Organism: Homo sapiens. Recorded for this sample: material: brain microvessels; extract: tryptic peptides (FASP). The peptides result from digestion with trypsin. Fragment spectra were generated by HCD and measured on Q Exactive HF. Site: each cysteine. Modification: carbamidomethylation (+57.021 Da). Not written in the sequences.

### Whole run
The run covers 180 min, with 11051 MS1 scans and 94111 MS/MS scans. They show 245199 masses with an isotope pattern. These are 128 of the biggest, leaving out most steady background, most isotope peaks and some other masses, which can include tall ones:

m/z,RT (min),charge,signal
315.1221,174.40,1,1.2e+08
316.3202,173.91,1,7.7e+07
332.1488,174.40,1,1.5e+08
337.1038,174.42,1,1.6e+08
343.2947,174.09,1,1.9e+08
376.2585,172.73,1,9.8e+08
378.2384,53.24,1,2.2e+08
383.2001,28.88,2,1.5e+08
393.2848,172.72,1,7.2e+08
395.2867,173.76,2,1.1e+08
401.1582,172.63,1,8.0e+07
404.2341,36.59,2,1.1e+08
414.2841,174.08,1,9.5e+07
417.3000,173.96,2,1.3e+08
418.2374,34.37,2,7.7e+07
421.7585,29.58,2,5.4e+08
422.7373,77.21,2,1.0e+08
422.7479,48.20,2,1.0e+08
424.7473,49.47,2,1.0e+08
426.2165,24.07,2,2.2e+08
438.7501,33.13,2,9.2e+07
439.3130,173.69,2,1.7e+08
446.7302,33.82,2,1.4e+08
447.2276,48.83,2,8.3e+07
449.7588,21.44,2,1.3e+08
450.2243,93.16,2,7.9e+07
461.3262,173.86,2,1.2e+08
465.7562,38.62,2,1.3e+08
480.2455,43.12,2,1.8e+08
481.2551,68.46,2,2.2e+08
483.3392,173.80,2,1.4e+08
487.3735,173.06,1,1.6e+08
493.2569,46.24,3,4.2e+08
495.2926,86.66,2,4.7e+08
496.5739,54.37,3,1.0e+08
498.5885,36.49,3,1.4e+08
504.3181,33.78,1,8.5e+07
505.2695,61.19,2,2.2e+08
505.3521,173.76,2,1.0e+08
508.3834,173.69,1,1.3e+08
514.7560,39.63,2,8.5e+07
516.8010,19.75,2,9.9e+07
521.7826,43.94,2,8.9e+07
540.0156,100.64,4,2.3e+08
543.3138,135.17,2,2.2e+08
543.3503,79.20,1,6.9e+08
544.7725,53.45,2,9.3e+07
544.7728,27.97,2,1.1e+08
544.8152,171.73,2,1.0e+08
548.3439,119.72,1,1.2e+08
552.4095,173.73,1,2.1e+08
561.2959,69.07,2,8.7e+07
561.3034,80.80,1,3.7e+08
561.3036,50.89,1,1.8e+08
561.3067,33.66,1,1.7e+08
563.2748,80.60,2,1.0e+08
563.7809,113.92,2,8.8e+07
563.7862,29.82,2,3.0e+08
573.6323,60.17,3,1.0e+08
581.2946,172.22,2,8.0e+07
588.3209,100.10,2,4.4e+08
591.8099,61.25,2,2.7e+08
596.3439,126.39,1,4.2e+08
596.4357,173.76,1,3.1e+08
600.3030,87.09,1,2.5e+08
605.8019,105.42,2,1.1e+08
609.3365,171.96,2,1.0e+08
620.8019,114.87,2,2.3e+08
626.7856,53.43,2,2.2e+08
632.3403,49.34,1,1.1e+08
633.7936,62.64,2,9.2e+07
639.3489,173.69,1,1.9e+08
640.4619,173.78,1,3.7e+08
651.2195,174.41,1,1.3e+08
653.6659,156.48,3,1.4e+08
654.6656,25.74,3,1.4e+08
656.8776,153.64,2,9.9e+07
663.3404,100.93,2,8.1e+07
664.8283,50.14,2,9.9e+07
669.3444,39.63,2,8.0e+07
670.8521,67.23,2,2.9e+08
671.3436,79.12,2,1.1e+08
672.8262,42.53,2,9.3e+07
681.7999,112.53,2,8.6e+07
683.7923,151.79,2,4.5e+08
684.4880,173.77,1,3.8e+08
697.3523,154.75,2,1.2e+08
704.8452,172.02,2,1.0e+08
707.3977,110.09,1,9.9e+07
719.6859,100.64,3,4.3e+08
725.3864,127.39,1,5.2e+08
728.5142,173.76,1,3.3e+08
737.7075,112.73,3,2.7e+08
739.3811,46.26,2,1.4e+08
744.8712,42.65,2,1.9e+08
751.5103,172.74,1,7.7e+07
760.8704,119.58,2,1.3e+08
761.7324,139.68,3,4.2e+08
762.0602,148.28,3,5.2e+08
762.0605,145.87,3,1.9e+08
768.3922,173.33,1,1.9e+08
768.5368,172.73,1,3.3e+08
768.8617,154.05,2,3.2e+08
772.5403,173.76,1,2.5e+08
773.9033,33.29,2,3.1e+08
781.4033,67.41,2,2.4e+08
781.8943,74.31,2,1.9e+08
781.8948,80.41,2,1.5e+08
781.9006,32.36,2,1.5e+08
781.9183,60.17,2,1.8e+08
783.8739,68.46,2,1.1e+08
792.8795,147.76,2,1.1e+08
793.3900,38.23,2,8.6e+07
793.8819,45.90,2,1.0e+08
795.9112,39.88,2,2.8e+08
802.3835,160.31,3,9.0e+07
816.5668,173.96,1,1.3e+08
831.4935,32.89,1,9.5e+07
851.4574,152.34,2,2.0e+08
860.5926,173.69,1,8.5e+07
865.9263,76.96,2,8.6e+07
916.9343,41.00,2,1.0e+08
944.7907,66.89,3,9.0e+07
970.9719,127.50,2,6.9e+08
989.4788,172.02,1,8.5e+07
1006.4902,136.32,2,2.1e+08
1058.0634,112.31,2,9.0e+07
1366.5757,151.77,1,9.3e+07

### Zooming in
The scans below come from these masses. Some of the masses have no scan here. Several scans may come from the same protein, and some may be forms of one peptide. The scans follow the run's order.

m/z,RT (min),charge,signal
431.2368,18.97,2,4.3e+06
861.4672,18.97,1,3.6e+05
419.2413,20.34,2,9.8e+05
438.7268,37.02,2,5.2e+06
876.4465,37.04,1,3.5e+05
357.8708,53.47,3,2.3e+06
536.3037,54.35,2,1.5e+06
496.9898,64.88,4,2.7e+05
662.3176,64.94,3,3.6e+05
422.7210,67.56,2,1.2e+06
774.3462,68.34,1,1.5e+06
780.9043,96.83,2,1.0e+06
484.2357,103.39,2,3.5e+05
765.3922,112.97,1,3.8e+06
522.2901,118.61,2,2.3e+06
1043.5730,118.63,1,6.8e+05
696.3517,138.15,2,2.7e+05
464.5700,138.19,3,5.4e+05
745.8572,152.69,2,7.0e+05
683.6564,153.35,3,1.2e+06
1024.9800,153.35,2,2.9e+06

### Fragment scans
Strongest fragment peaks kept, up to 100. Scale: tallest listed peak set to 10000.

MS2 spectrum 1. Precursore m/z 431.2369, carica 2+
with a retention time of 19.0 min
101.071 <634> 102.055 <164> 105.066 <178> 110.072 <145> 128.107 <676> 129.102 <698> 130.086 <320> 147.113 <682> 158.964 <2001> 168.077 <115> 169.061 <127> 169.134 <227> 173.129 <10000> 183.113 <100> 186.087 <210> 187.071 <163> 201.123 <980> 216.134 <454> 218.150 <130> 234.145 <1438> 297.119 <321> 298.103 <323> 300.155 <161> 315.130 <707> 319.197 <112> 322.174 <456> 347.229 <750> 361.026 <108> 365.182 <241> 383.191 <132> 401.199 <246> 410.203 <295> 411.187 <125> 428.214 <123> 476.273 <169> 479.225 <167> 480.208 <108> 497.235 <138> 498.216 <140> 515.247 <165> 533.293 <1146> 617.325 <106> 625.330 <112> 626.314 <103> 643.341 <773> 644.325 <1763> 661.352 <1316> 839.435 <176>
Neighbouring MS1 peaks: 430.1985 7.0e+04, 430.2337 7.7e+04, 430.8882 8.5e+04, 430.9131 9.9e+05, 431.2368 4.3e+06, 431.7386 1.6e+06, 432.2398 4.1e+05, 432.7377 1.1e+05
Match: SIQGELSK - 0.99
Fragment matches: imm(Q) 101.071, imm(E) 102.055, y1-H2O 129.102, y1-NH3 130.086, y1 147.113, internal-GE-H2O 169.061, a2 173.129, b2-H2O 183.113, internal-QG 186.087, internal-GE 187.071, b2 201.123, y2-H2O 216.134, y2 234.145, internal-QGE-H2O 297.119, internal-GEL 300.155, internal-QGE 315.130, y6-H2O^2 322.174, y3 347.229, internal-IQGE 428.214, y4 476.273, b5-H2O 497.235, b5-NH3 498.216, b5 515.247, y5 533.293, y6-H2O 643.341, y6-NH3 644.325, y6 661.352

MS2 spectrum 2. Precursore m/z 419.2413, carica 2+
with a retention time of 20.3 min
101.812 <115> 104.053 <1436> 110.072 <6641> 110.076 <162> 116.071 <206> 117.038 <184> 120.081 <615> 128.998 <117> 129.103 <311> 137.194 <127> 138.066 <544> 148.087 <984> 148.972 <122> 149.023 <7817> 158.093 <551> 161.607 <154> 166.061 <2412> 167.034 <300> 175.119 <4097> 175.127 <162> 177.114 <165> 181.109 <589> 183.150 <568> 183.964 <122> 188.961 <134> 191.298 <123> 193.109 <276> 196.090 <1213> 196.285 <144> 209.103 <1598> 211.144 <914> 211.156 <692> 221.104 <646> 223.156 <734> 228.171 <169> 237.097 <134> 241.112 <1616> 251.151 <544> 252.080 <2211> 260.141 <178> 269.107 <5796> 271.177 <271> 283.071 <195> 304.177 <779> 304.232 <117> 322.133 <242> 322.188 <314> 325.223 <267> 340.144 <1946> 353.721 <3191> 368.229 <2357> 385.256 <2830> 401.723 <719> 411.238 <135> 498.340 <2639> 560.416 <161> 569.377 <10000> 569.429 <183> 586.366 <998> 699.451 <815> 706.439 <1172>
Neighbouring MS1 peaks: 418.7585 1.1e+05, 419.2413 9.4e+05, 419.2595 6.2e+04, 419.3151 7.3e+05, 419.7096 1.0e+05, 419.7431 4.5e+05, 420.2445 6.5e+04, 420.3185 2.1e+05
Match: MHAIPLR - 0.99
Fragment matches: imm(M) 104.053, imm(H) 110.072, y1-NH3 158.093, y1 175.119, internal-HA-CO 181.109, internal-IP-CO 183.150, internal-HA 209.103, internal-IP 211.144, a2 241.112, b2 269.107, y2-NH3 271.177, b3-H2O 322.133, internal-HAI 322.188, b3 340.144, y6^2 353.721, y3-NH3 368.229, y3 385.256, y4 498.340, y5 569.377, y6 706.439

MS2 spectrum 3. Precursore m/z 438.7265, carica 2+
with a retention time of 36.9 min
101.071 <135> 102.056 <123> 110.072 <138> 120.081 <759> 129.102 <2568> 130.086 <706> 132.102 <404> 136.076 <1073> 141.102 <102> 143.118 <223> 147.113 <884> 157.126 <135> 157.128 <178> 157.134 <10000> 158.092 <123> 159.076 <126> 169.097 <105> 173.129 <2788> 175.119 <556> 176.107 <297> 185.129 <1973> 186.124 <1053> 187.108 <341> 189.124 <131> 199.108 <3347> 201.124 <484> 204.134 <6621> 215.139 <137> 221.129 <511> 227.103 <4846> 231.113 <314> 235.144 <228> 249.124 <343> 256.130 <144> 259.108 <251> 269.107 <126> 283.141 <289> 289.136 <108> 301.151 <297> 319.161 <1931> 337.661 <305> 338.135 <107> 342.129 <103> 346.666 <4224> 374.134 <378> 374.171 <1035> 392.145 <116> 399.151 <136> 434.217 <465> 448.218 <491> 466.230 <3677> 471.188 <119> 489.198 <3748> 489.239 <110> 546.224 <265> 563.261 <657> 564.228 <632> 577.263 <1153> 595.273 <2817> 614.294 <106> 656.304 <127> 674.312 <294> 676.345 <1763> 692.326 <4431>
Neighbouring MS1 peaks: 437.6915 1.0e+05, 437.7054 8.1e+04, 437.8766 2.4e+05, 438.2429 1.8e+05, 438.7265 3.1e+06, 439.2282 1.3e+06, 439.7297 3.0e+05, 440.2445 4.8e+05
Match: ALPEFDGK - 0.99
Fragment matches: imm(E) 102.056, imm(F) 120.081, y1-H2O 129.102, y1-NH3 130.086, y1 147.113, a2 157.134, b2 185.129, y2-H2O 186.124, y2-NH3 187.108, internal-PE-CO 199.108, y2 204.134, internal-PE 227.103, y5-H2O^2 289.136, y3-H2O 301.151, y3 319.161, y6-H2O^2 337.661, y6^2 346.666, internal-EFD-H2O 374.134, internal-PEF 374.171, internal-EFD 392.145, y4-H2O 448.218, y4 466.230, internal-PEFD 489.198, internal-PEFDG 546.224, y5-H2O 577.263, y5 595.273, y6-H2O 674.312, y6 692.326

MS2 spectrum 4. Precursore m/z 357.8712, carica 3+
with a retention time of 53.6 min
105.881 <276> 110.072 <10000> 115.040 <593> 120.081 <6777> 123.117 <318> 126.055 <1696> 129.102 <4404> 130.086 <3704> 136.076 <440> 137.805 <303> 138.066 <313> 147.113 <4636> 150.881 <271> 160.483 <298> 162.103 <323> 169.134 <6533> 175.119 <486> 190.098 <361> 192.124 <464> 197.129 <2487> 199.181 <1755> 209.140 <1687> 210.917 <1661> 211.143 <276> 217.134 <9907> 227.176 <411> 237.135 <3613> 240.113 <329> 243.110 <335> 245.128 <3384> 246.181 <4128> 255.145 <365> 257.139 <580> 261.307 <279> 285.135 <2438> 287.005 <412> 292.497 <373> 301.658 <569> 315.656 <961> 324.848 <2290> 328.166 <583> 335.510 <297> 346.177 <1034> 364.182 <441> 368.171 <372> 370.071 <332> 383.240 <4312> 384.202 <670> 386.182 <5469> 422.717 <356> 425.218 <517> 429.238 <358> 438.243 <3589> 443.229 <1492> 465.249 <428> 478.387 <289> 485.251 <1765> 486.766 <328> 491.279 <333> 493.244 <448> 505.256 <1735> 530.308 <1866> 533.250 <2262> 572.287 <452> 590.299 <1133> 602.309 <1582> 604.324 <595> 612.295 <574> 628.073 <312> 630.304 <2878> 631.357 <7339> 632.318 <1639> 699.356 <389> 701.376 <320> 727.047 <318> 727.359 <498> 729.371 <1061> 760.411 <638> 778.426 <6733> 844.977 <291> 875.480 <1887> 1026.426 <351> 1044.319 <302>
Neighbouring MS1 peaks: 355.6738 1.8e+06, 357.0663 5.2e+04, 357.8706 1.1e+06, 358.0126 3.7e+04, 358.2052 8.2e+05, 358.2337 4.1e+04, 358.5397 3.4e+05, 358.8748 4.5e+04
Match: VPPFTFHVK - 0.99
Fragment matches: imm(H) 110.072, imm(F) 120.081, y1-H2O 129.102, y1-NH3 130.086, y1 147.113, a2 169.134, y3^2 192.124, b2 197.129, internal-HV-CO 209.140, internal-PF-CO 217.134, internal-HV 237.135, internal-PF 245.128, y2 246.181, internal-FH-CO 257.139, internal-FH 285.135, y7^3 292.497, y8^3 324.848, internal-PFT-H2O 328.166, internal-PFT 346.177, internal-TFH-H2O 368.171, y3 383.240, internal-FHV 384.202, internal-TFH 386.182, y7-H2O^2 429.238, y7^2 438.243, internal-PPFT 443.229, internal-TFHV 485.251, y8^2 486.766, internal-PFTF 493.244, y4 530.308, internal-FTFH 533.250, internal-PPFTF 590.299, internal-PFTFH 630.304, y5 631.357, internal-PPFTFH 727.359, internal-PFTFHV 729.371, y6-H2O 760.411, y6 778.426, y7 875.480

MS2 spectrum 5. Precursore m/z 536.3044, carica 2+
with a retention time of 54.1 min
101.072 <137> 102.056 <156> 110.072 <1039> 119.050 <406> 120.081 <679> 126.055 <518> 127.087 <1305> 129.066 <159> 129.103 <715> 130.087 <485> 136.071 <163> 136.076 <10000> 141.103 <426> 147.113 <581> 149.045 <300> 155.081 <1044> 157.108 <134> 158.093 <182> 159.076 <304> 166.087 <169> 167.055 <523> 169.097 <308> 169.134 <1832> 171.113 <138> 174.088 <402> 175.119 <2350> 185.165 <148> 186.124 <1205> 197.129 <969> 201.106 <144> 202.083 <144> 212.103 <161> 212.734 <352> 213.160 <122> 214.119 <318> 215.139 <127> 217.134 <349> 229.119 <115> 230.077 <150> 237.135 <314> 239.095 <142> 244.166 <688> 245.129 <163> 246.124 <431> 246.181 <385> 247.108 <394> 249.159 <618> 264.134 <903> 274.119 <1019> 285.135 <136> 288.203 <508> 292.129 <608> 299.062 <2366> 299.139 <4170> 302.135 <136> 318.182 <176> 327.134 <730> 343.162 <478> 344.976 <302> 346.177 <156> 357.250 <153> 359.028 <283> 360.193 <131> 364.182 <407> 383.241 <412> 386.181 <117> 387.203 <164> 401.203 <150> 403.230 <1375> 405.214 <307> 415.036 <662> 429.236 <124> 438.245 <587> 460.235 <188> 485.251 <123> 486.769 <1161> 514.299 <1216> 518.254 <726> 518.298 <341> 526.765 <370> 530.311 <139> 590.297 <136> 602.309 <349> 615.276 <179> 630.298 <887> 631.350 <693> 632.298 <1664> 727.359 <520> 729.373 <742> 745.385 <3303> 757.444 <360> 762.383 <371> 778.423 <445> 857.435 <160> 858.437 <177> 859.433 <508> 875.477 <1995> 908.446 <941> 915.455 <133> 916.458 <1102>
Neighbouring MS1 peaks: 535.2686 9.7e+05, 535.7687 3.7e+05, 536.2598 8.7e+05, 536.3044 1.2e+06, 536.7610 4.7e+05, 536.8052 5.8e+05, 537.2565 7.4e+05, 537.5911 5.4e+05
Same neutral mass as scan 4, at another charge. The peaks in common include that scan's y1, y2, y3, y4, y6, y7, y7^2 and y8^2.
Match: VPPFTFHVK - 0.99
Fragment matches: imm(H) 110.072, imm(F) 120.081, y1-H2O 129.103, y1-NH3 130.087, y1 147.113, a2 169.134, b2 197.129, y2 246.181, y3 383.241, y7-H2O^2 429.236, y7^2 438.245, y8^2 486.769, y4 530.311, y6 778.423, y7 875.477

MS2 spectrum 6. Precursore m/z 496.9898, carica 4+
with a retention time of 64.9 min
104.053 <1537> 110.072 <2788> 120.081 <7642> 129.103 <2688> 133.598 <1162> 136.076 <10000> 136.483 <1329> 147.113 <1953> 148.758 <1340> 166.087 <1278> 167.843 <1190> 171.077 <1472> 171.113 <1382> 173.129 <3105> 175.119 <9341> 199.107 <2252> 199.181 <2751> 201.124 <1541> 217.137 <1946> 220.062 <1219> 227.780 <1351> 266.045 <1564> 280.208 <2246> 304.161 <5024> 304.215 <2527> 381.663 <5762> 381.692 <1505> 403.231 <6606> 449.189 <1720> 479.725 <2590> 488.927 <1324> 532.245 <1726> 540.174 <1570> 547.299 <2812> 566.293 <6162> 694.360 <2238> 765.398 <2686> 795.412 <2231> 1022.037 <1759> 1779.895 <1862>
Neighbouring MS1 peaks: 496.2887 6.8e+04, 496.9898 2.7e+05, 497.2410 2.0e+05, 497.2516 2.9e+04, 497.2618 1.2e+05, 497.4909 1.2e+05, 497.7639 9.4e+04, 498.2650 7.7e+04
Match: SSHHPTDITSLDQYVER - 0.99
Fragment matches: imm(H) 110.072, imm(Y) 136.076, internal-PT-CO 171.113, internal-SL-CO 173.129, y1 175.119, internal-PT 199.107, internal-SL 201.124, y2 304.161, b7^2 381.663, y3 403.231, b4 449.189, b9-H2O^2 479.725, b10^2 532.245, y4 566.293, y5 694.360

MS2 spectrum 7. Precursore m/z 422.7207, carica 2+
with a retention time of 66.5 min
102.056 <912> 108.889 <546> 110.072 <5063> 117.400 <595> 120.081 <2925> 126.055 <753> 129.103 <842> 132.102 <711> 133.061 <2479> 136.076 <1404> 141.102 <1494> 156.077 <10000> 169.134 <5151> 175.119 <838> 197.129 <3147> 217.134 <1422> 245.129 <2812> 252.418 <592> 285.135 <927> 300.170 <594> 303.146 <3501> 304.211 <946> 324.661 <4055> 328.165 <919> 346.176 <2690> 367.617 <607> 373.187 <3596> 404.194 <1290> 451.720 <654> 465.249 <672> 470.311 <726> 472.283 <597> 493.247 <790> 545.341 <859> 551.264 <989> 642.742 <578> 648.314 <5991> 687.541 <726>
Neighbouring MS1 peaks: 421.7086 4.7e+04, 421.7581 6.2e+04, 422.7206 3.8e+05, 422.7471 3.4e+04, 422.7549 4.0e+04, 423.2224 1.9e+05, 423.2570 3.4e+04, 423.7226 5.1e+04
Compared with scan 4, this peptide measures about 227.16 Da lighter. Recurring here: that scan's b2. Shifted by that mass: scan 4's y3 to 156.077 (y1 here), y4 to 303.146 (y2 here), y5 to 404.194 (y3 here), y6 to 551.264 (y4 here), y7 to 648.314 (y5 here).
Match: VPPFTFH - 0.99
Fragment matches: imm(H) 110.072, imm(F) 120.081, y1 156.077, a2 169.134, b2 197.129, internal-PF-CO 217.134, internal-PF 245.129, y2-H2O 285.135, y2 303.146, y5^2 324.661, internal-PFT-H2O 328.165, internal-PFT 346.176, y6^2 373.187, y3 404.194, internal-PFTF 493.247, y4 551.264, y5 648.314

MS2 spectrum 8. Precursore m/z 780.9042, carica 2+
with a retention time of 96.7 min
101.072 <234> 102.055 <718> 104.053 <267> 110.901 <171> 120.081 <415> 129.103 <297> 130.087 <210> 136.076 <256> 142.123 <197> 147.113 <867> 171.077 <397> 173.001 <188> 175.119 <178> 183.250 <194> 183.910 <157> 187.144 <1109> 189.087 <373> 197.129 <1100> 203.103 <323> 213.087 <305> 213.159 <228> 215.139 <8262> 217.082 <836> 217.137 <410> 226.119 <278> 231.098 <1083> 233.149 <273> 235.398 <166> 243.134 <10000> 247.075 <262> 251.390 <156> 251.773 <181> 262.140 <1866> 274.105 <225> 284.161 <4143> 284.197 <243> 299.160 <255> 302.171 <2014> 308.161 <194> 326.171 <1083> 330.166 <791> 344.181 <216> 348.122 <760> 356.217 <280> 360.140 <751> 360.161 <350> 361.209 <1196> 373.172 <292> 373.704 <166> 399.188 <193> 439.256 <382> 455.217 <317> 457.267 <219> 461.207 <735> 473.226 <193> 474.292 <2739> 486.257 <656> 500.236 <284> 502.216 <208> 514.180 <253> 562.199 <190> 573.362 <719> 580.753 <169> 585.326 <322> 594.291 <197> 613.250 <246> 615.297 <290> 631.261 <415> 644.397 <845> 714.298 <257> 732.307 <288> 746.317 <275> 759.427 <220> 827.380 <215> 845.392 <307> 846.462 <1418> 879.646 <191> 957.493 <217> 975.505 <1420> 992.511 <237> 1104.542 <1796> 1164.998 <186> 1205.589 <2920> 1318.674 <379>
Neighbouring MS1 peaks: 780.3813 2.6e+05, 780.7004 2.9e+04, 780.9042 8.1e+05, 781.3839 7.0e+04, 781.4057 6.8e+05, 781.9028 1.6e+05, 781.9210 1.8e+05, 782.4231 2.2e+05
Match: LEITEESDAVLVDK - 0.99
Fragment matches: imm(E) 102.055, y1-H2O 129.103, y1-NH3 130.087, y1 147.113, internal-ES-CO 189.087, internal-TE-CO 203.103, internal-TE-H2O 213.087, internal-VL 213.159, a2 215.139, internal-ES 217.082, internal-TE 231.098, b2 243.134, y2 262.140, internal-SDA 274.105, internal-AVL 284.197, y3-NH3 344.181, b3 356.217, internal-TEE 360.140, y3 361.209, internal-SDAV 373.172, b4-H2O 439.256, b4 457.267, internal-EITE 473.226, y4 474.292, y5 573.362, y11-H2O^2 594.291, y6 644.397, y7 759.427, y8 846.462, y9-H2O 957.493, y9 975.505, y10 1104.542, y11 1205.589, y12 1318.674

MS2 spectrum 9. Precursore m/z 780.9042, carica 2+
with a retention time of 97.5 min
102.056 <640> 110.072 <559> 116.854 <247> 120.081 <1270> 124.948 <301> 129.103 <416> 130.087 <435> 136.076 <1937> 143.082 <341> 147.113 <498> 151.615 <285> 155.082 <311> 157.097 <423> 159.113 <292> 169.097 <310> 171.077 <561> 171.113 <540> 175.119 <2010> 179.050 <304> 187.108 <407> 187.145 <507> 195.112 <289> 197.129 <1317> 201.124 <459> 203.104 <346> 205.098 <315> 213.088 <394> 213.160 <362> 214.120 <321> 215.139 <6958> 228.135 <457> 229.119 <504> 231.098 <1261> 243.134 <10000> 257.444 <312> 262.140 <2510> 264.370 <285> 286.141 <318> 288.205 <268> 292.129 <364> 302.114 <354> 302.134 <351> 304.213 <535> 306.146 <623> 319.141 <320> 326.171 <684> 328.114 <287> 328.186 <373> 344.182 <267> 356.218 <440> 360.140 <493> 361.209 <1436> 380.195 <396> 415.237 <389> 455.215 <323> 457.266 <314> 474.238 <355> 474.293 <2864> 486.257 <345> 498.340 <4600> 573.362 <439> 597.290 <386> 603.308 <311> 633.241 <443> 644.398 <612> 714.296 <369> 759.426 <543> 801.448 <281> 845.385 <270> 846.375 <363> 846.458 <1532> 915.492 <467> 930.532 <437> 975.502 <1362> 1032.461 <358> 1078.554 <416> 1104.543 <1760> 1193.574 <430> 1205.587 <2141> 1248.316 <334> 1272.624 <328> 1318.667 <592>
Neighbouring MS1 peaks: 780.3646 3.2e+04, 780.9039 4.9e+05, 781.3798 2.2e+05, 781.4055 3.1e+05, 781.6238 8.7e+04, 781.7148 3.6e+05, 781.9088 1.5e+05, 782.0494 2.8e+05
Same precursor as scan 8. The peaks in common include scan 8's y5, y6, y7, y8, y9, y10, y11 and y12.
Match: LEITEESDAVLVDK - 0.99
Fragment matches: imm(E) 102.056, y1-H2O 129.103, y1-NH3 130.087, y1 147.113, internal-AV 171.113, internal-TE-CO 203.104, internal-TE-H2O 213.088, internal-VL 213.160, a2 215.139, internal-TE 231.098, b2 243.134, y2 262.140, internal-DAV 286.141, internal-LVD 328.186, y3-NH3 344.182, b3 356.218, internal-TEE 360.140, y3 361.209, b4 457.266, y4 474.293, y5 573.362, y6 644.398, y7 759.426, y8 846.458, y9 975.502, y10 1104.543, y11 1205.587, y12 1318.667

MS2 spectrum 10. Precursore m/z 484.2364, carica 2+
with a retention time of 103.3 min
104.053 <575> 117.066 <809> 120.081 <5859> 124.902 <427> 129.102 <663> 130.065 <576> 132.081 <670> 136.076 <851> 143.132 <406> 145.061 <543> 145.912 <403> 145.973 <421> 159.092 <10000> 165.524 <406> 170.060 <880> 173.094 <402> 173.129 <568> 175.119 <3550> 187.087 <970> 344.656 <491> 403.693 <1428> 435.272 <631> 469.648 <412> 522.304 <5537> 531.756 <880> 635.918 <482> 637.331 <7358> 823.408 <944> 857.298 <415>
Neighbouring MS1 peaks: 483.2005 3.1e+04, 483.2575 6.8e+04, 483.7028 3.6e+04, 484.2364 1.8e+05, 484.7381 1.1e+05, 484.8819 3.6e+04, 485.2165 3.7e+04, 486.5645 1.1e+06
Match: GSWDSFLR - 0.99
Fragment matches: a2 117.066, imm(F) 120.081, b2 145.061, imm(W) 159.092, y1 175.119, y6-NH3^2 403.693, y3 435.272, y4 522.304, y5 637.331, y6 823.408

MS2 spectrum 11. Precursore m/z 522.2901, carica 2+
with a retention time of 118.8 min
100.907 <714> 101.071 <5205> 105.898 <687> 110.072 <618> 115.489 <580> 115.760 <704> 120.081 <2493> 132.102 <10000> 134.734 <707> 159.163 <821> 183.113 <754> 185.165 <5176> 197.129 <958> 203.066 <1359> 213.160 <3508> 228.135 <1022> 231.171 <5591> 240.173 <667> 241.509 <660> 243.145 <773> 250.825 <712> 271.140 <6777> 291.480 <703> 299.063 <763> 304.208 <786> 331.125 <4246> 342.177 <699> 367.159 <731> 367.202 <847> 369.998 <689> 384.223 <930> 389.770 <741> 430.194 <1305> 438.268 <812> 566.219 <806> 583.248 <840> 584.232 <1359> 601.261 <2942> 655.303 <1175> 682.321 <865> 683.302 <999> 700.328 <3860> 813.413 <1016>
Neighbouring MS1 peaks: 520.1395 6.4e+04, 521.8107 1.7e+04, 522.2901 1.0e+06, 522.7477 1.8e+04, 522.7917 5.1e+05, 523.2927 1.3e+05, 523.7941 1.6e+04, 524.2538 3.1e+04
Match: SDQVNGVLVL - 0.99
Fragment matches: imm(Q) 101.071, y1 132.102, b2 203.066, y2-H2O 213.160, internal-QV 228.135, y2 231.171, internal-VNG 271.140, b3 331.125, internal-QVN 342.177, internal-NGVL 384.223, b4 430.194, b6-H2O 583.248, b6-NH3 584.232, b6 601.261, b7-H2O 682.321, b7-NH3 683.302, b7 700.328, b8 813.413

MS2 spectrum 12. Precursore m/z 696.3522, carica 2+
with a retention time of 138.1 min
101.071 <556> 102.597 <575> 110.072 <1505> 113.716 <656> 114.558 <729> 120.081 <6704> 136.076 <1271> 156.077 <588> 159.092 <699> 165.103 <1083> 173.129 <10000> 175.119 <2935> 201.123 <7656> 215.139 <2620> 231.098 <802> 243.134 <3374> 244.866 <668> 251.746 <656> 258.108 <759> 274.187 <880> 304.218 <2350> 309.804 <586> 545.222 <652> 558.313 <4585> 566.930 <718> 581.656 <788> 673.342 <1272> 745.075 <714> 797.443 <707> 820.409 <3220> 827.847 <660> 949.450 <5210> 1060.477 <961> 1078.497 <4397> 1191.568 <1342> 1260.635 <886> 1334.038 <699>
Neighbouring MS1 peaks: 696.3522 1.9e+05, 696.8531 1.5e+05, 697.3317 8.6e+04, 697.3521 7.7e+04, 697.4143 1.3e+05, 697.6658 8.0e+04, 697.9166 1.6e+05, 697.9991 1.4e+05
Match: SLLEEFDFHVR - 0.99
Fragment matches: imm(H) 110.072, imm(F) 120.081, a2 173.129, y1 175.119, b2 201.123, internal-LE-CO 215.139, internal-LE 243.134, y2 274.187, y4 558.313, y5 673.342, y6 820.409, y7 949.450, y8-H2O 1060.477, y8 1078.497, y9 1191.568

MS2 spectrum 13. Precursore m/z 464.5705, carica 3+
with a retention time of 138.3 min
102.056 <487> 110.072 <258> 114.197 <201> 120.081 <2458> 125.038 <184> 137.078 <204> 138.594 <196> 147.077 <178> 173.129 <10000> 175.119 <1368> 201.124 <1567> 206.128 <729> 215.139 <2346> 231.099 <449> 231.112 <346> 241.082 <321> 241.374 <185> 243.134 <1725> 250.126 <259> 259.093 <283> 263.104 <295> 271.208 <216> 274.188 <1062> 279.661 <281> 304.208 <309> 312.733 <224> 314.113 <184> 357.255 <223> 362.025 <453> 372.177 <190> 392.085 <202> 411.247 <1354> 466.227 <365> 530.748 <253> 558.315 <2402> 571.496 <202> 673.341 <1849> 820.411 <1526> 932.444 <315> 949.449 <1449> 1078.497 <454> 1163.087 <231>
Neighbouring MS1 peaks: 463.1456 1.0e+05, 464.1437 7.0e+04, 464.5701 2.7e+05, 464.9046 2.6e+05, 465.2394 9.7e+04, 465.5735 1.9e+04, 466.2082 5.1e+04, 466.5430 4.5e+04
The same neutral mass as scan 12, at another charge and at about the same time. Recurring here: that scan's b2, y1, y2, y4, y5, y6, y7 and y8.
Match: SLLEEFDFHVR - 0.99
Fragment matches: imm(E) 102.056, imm(H) 110.072, imm(F) 120.081, a2 173.129, y1 175.119, b2 201.124, y3^2 206.128, internal-LE-CO 215.139, internal-EE-CO 231.099, internal-EE-H2O 241.082, internal-LE 243.134, internal-EE 259.093, internal-FD 263.104, y2 274.188, y4^2 279.661, internal-LEE 372.177, y3 411.247, y7-H2O^2 466.227, y8-H2O^2 530.748, y4 558.315, y5 673.341, y6 820.411, y7 949.449, y8 1078.497

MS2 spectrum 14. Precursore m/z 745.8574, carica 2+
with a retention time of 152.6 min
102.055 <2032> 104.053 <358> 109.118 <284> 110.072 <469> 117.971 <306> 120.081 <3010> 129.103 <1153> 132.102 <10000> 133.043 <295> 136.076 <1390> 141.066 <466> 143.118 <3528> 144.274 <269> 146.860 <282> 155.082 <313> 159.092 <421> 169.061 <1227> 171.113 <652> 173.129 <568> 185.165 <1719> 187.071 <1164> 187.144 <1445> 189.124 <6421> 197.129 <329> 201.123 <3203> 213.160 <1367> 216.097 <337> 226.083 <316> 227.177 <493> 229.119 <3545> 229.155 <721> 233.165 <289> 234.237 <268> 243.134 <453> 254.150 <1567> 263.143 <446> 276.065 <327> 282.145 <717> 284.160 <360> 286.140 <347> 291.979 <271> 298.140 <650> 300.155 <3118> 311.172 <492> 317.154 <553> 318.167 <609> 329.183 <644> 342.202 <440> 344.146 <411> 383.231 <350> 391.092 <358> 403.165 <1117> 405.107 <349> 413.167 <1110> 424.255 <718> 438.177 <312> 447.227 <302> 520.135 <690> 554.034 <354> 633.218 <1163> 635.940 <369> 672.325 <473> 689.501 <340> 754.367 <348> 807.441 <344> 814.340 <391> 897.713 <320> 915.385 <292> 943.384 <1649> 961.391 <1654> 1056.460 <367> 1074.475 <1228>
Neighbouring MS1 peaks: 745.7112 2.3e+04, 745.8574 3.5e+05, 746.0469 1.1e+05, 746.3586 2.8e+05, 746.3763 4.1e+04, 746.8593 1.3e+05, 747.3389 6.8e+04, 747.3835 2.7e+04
Match: LGGTIDDCELVEGL - 0.99
Fragment matches: imm(E) 102.055, y1 132.102, imm(C(cam)) 133.043, a2 143.118, internal-EG-H2O 169.061, b2 171.113, internal-LV-CO 185.165, internal-EG 187.071, y2 189.124, internal-ID-CO 201.123, internal-LV 213.160, internal-GGT 216.097, internal-ID 229.119, internal-EL 243.134, internal-DC 276.065, internal-VEG 286.140, y3-H2O 300.155, b4-H2O 311.172, y3 318.167, b4 329.183, internal-ELV 342.202, internal-IDD 344.146, internal-DDC 391.092, internal-CEL 403.165, internal-DCE 405.107, b5-H2O 424.255, internal-DDCE 520.135, b7 672.325, b8-H2O 814.340, b9-H2O 943.384, b9 961.391, b10-H2O 1056.460, b10 1074.475

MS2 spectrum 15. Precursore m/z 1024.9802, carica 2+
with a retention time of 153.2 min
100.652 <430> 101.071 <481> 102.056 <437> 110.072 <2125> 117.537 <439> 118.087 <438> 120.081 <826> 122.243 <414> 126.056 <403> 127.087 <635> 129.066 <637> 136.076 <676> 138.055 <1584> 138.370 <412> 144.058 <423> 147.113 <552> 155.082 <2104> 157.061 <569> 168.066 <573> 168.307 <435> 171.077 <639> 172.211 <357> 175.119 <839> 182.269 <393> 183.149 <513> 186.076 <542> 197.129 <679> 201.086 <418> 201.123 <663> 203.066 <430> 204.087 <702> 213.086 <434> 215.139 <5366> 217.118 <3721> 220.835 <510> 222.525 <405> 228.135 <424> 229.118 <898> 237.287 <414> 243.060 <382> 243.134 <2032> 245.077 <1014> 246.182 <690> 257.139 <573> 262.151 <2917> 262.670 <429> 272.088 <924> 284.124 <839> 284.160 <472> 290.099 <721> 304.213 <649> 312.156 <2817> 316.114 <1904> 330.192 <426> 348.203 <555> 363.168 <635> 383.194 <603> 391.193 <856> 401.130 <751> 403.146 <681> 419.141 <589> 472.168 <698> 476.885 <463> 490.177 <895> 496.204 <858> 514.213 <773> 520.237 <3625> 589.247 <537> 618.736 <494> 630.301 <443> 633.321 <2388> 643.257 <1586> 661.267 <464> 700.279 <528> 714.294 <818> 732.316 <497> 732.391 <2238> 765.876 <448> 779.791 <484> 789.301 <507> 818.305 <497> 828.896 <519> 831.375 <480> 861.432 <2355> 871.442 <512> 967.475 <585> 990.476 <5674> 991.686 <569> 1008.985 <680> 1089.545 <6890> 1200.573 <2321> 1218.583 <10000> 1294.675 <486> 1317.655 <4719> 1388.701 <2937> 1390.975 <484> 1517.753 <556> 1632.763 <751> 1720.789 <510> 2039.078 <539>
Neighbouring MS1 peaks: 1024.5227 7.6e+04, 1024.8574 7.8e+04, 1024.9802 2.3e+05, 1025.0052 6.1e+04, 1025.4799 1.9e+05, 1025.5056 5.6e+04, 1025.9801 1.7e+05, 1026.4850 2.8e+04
Match: ELSSDEAVEVEEVIEESR - 0.99
Fragment matches: a1 102.056, y1 175.119, internal-EA 201.086, internal-LS 201.123, internal-SD 203.066, a2 215.139, internal-VE 229.118, b2 243.134, internal-DE 245.077, y2 262.151, internal-SSD-H2O 272.088, internal-SSD 290.099, b3-H2O 312.156, internal-DEA 316.114, y3 391.193, internal-SDEA 403.146, internal-SSDE 419.141, b5-H2O 514.213, y4 520.237, y5 633.321, b6-H2O 643.257, b6 661.267, b7-H2O 714.294, y6 732.391, b8 831.375, y7 861.432, y8 990.476, y9 1089.545, y10-H2O 1200.573, y10 1218.583, y11 1317.655, y12 1388.701, y14 1632.763

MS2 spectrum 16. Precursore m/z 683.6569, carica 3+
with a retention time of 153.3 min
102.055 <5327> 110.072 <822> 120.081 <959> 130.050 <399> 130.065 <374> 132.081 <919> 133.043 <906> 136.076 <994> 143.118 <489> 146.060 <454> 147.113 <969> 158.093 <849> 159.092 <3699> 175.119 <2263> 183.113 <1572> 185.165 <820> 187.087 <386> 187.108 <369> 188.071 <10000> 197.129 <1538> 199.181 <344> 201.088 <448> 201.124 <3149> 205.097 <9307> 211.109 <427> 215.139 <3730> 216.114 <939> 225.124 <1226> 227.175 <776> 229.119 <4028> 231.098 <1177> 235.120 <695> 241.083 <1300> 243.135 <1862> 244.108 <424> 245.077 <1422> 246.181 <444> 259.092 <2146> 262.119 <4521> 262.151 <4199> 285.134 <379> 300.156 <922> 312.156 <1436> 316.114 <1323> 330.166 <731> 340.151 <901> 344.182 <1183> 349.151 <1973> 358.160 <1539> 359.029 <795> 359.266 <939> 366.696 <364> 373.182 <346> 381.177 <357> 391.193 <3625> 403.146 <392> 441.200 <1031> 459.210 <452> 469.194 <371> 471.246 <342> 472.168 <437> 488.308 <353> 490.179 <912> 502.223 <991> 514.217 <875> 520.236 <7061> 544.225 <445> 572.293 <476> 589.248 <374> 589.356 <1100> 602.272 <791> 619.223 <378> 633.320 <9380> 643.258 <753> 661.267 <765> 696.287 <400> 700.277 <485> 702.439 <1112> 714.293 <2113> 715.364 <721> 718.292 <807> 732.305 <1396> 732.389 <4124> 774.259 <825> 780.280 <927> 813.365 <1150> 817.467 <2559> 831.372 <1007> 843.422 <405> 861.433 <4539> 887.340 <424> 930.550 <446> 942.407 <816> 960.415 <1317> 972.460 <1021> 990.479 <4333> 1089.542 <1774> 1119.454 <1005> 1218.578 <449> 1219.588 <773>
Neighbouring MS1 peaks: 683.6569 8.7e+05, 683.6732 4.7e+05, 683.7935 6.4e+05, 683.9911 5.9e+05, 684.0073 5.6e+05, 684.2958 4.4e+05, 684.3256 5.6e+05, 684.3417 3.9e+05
Same neutral mass as scan 15, in a different charge state and at about the same time. The peaks in common include that scan's y3, y4, y5, y6, y7, y8, y9 and y10.
Match: ELSSDEAVEVEEVIEESR - 0.99
Fragment matches: a1 102.055, y1-NH3 158.093, y1 175.119, internal-LS-H2O 183.113, internal-EA 201.088, internal-LS 201.124, internal-VE-H2O 211.109, a2 215.139, b2-H2O 225.124, internal-VE 229.119, internal-EE-CO 231.098, internal-EE-H2O 241.083, b2 243.135, internal-DE 245.077, internal-EE 259.092, y2 262.151, internal-EAV 300.156, b3-H2O 312.156, internal-DEA 316.114, b3 330.166, internal-EVE-H2O 340.151, internal-EVE 358.160, y6^2 366.696, y3-H2O 373.182, y3 391.193, internal-SDEA 403.146, internal-IEES 459.210, internal-EEVI 471.246, y4-H2O 502.223, b5-H2O 514.217, y4 520.236, y5 633.320, b6-H2O 643.258, b6 661.267, b7-H2O 714.293, y6-NH3 715.364, b7 732.305, y6 732.389, b8-H2O 813.365, b8 831.372, y7-H2O 843.422, y7 861.433, b9-H2O 942.407, b9 960.415, y8-H2O 972.460, y8 990.479, y9 1089.542, y10 1218.578

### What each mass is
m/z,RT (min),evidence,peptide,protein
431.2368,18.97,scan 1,SIQGELSK,CAVIN1
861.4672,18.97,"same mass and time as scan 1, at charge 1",SIQGELSK,CAVIN1
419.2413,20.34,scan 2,MHAIPLR,GNB4
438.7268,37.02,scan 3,ALPEFDGK,HSP90B1 (or a close relative)
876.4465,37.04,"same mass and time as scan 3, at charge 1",ALPEFDGK,HSP90B1 (or a close relative)
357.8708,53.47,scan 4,VPPFTFHVK,CAVIN1
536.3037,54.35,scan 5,VPPFTFHVK,CAVIN1
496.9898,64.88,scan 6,SSHHPTDITSLDQYVER,HSP90B1
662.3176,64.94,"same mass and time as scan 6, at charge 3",SSHHPTDITSLDQYVER,HSP90B1
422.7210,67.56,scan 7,VPPFTFH,CAVIN1
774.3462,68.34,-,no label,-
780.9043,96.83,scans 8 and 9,LEITEESDAVLVDK,CAVIN1
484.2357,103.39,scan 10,GSWDSFLR,GNB4
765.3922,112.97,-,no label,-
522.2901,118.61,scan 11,SDQVNGVLVL,CAVIN1
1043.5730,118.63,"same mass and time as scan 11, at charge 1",SDQVNGVLVL,CAVIN1
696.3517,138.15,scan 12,SLLEEFDFHVR,USO1
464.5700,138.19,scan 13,SLLEEFDFHVR,USO1
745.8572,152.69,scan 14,LGGTIDDCELVEGL,CCT4
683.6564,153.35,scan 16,ELSSDEAVEVEEVIEESR,CAVIN1
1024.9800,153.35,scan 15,ELSSDEAVEVEEVIEESR,CAVIN1

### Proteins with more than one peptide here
- Scans 1, 4, 5, 7, 8, 9, 11, 15 and 16: 6 peptides of Caveolae-associated protein 1 (CAVIN1, Q6NZI2). These scans cover residues 46-55, 88-95, 200-217, 318-326 and 373-386 of its 390 residues.
- Scans 2 and 10: 2 peptides of Guanine nucleotide-binding protein subunit beta-4 (GNB4, Q9HAV0). These scans cover residues 90-96 and 330-337 of its 340 residues.
- Scans 3 and 6: 2 peptides of Endoplasmin (HSP90B1, P14625). These scans cover residues 514-530 and 579-586 of its 803 residues. 1 of the peptides could also come from a close relative.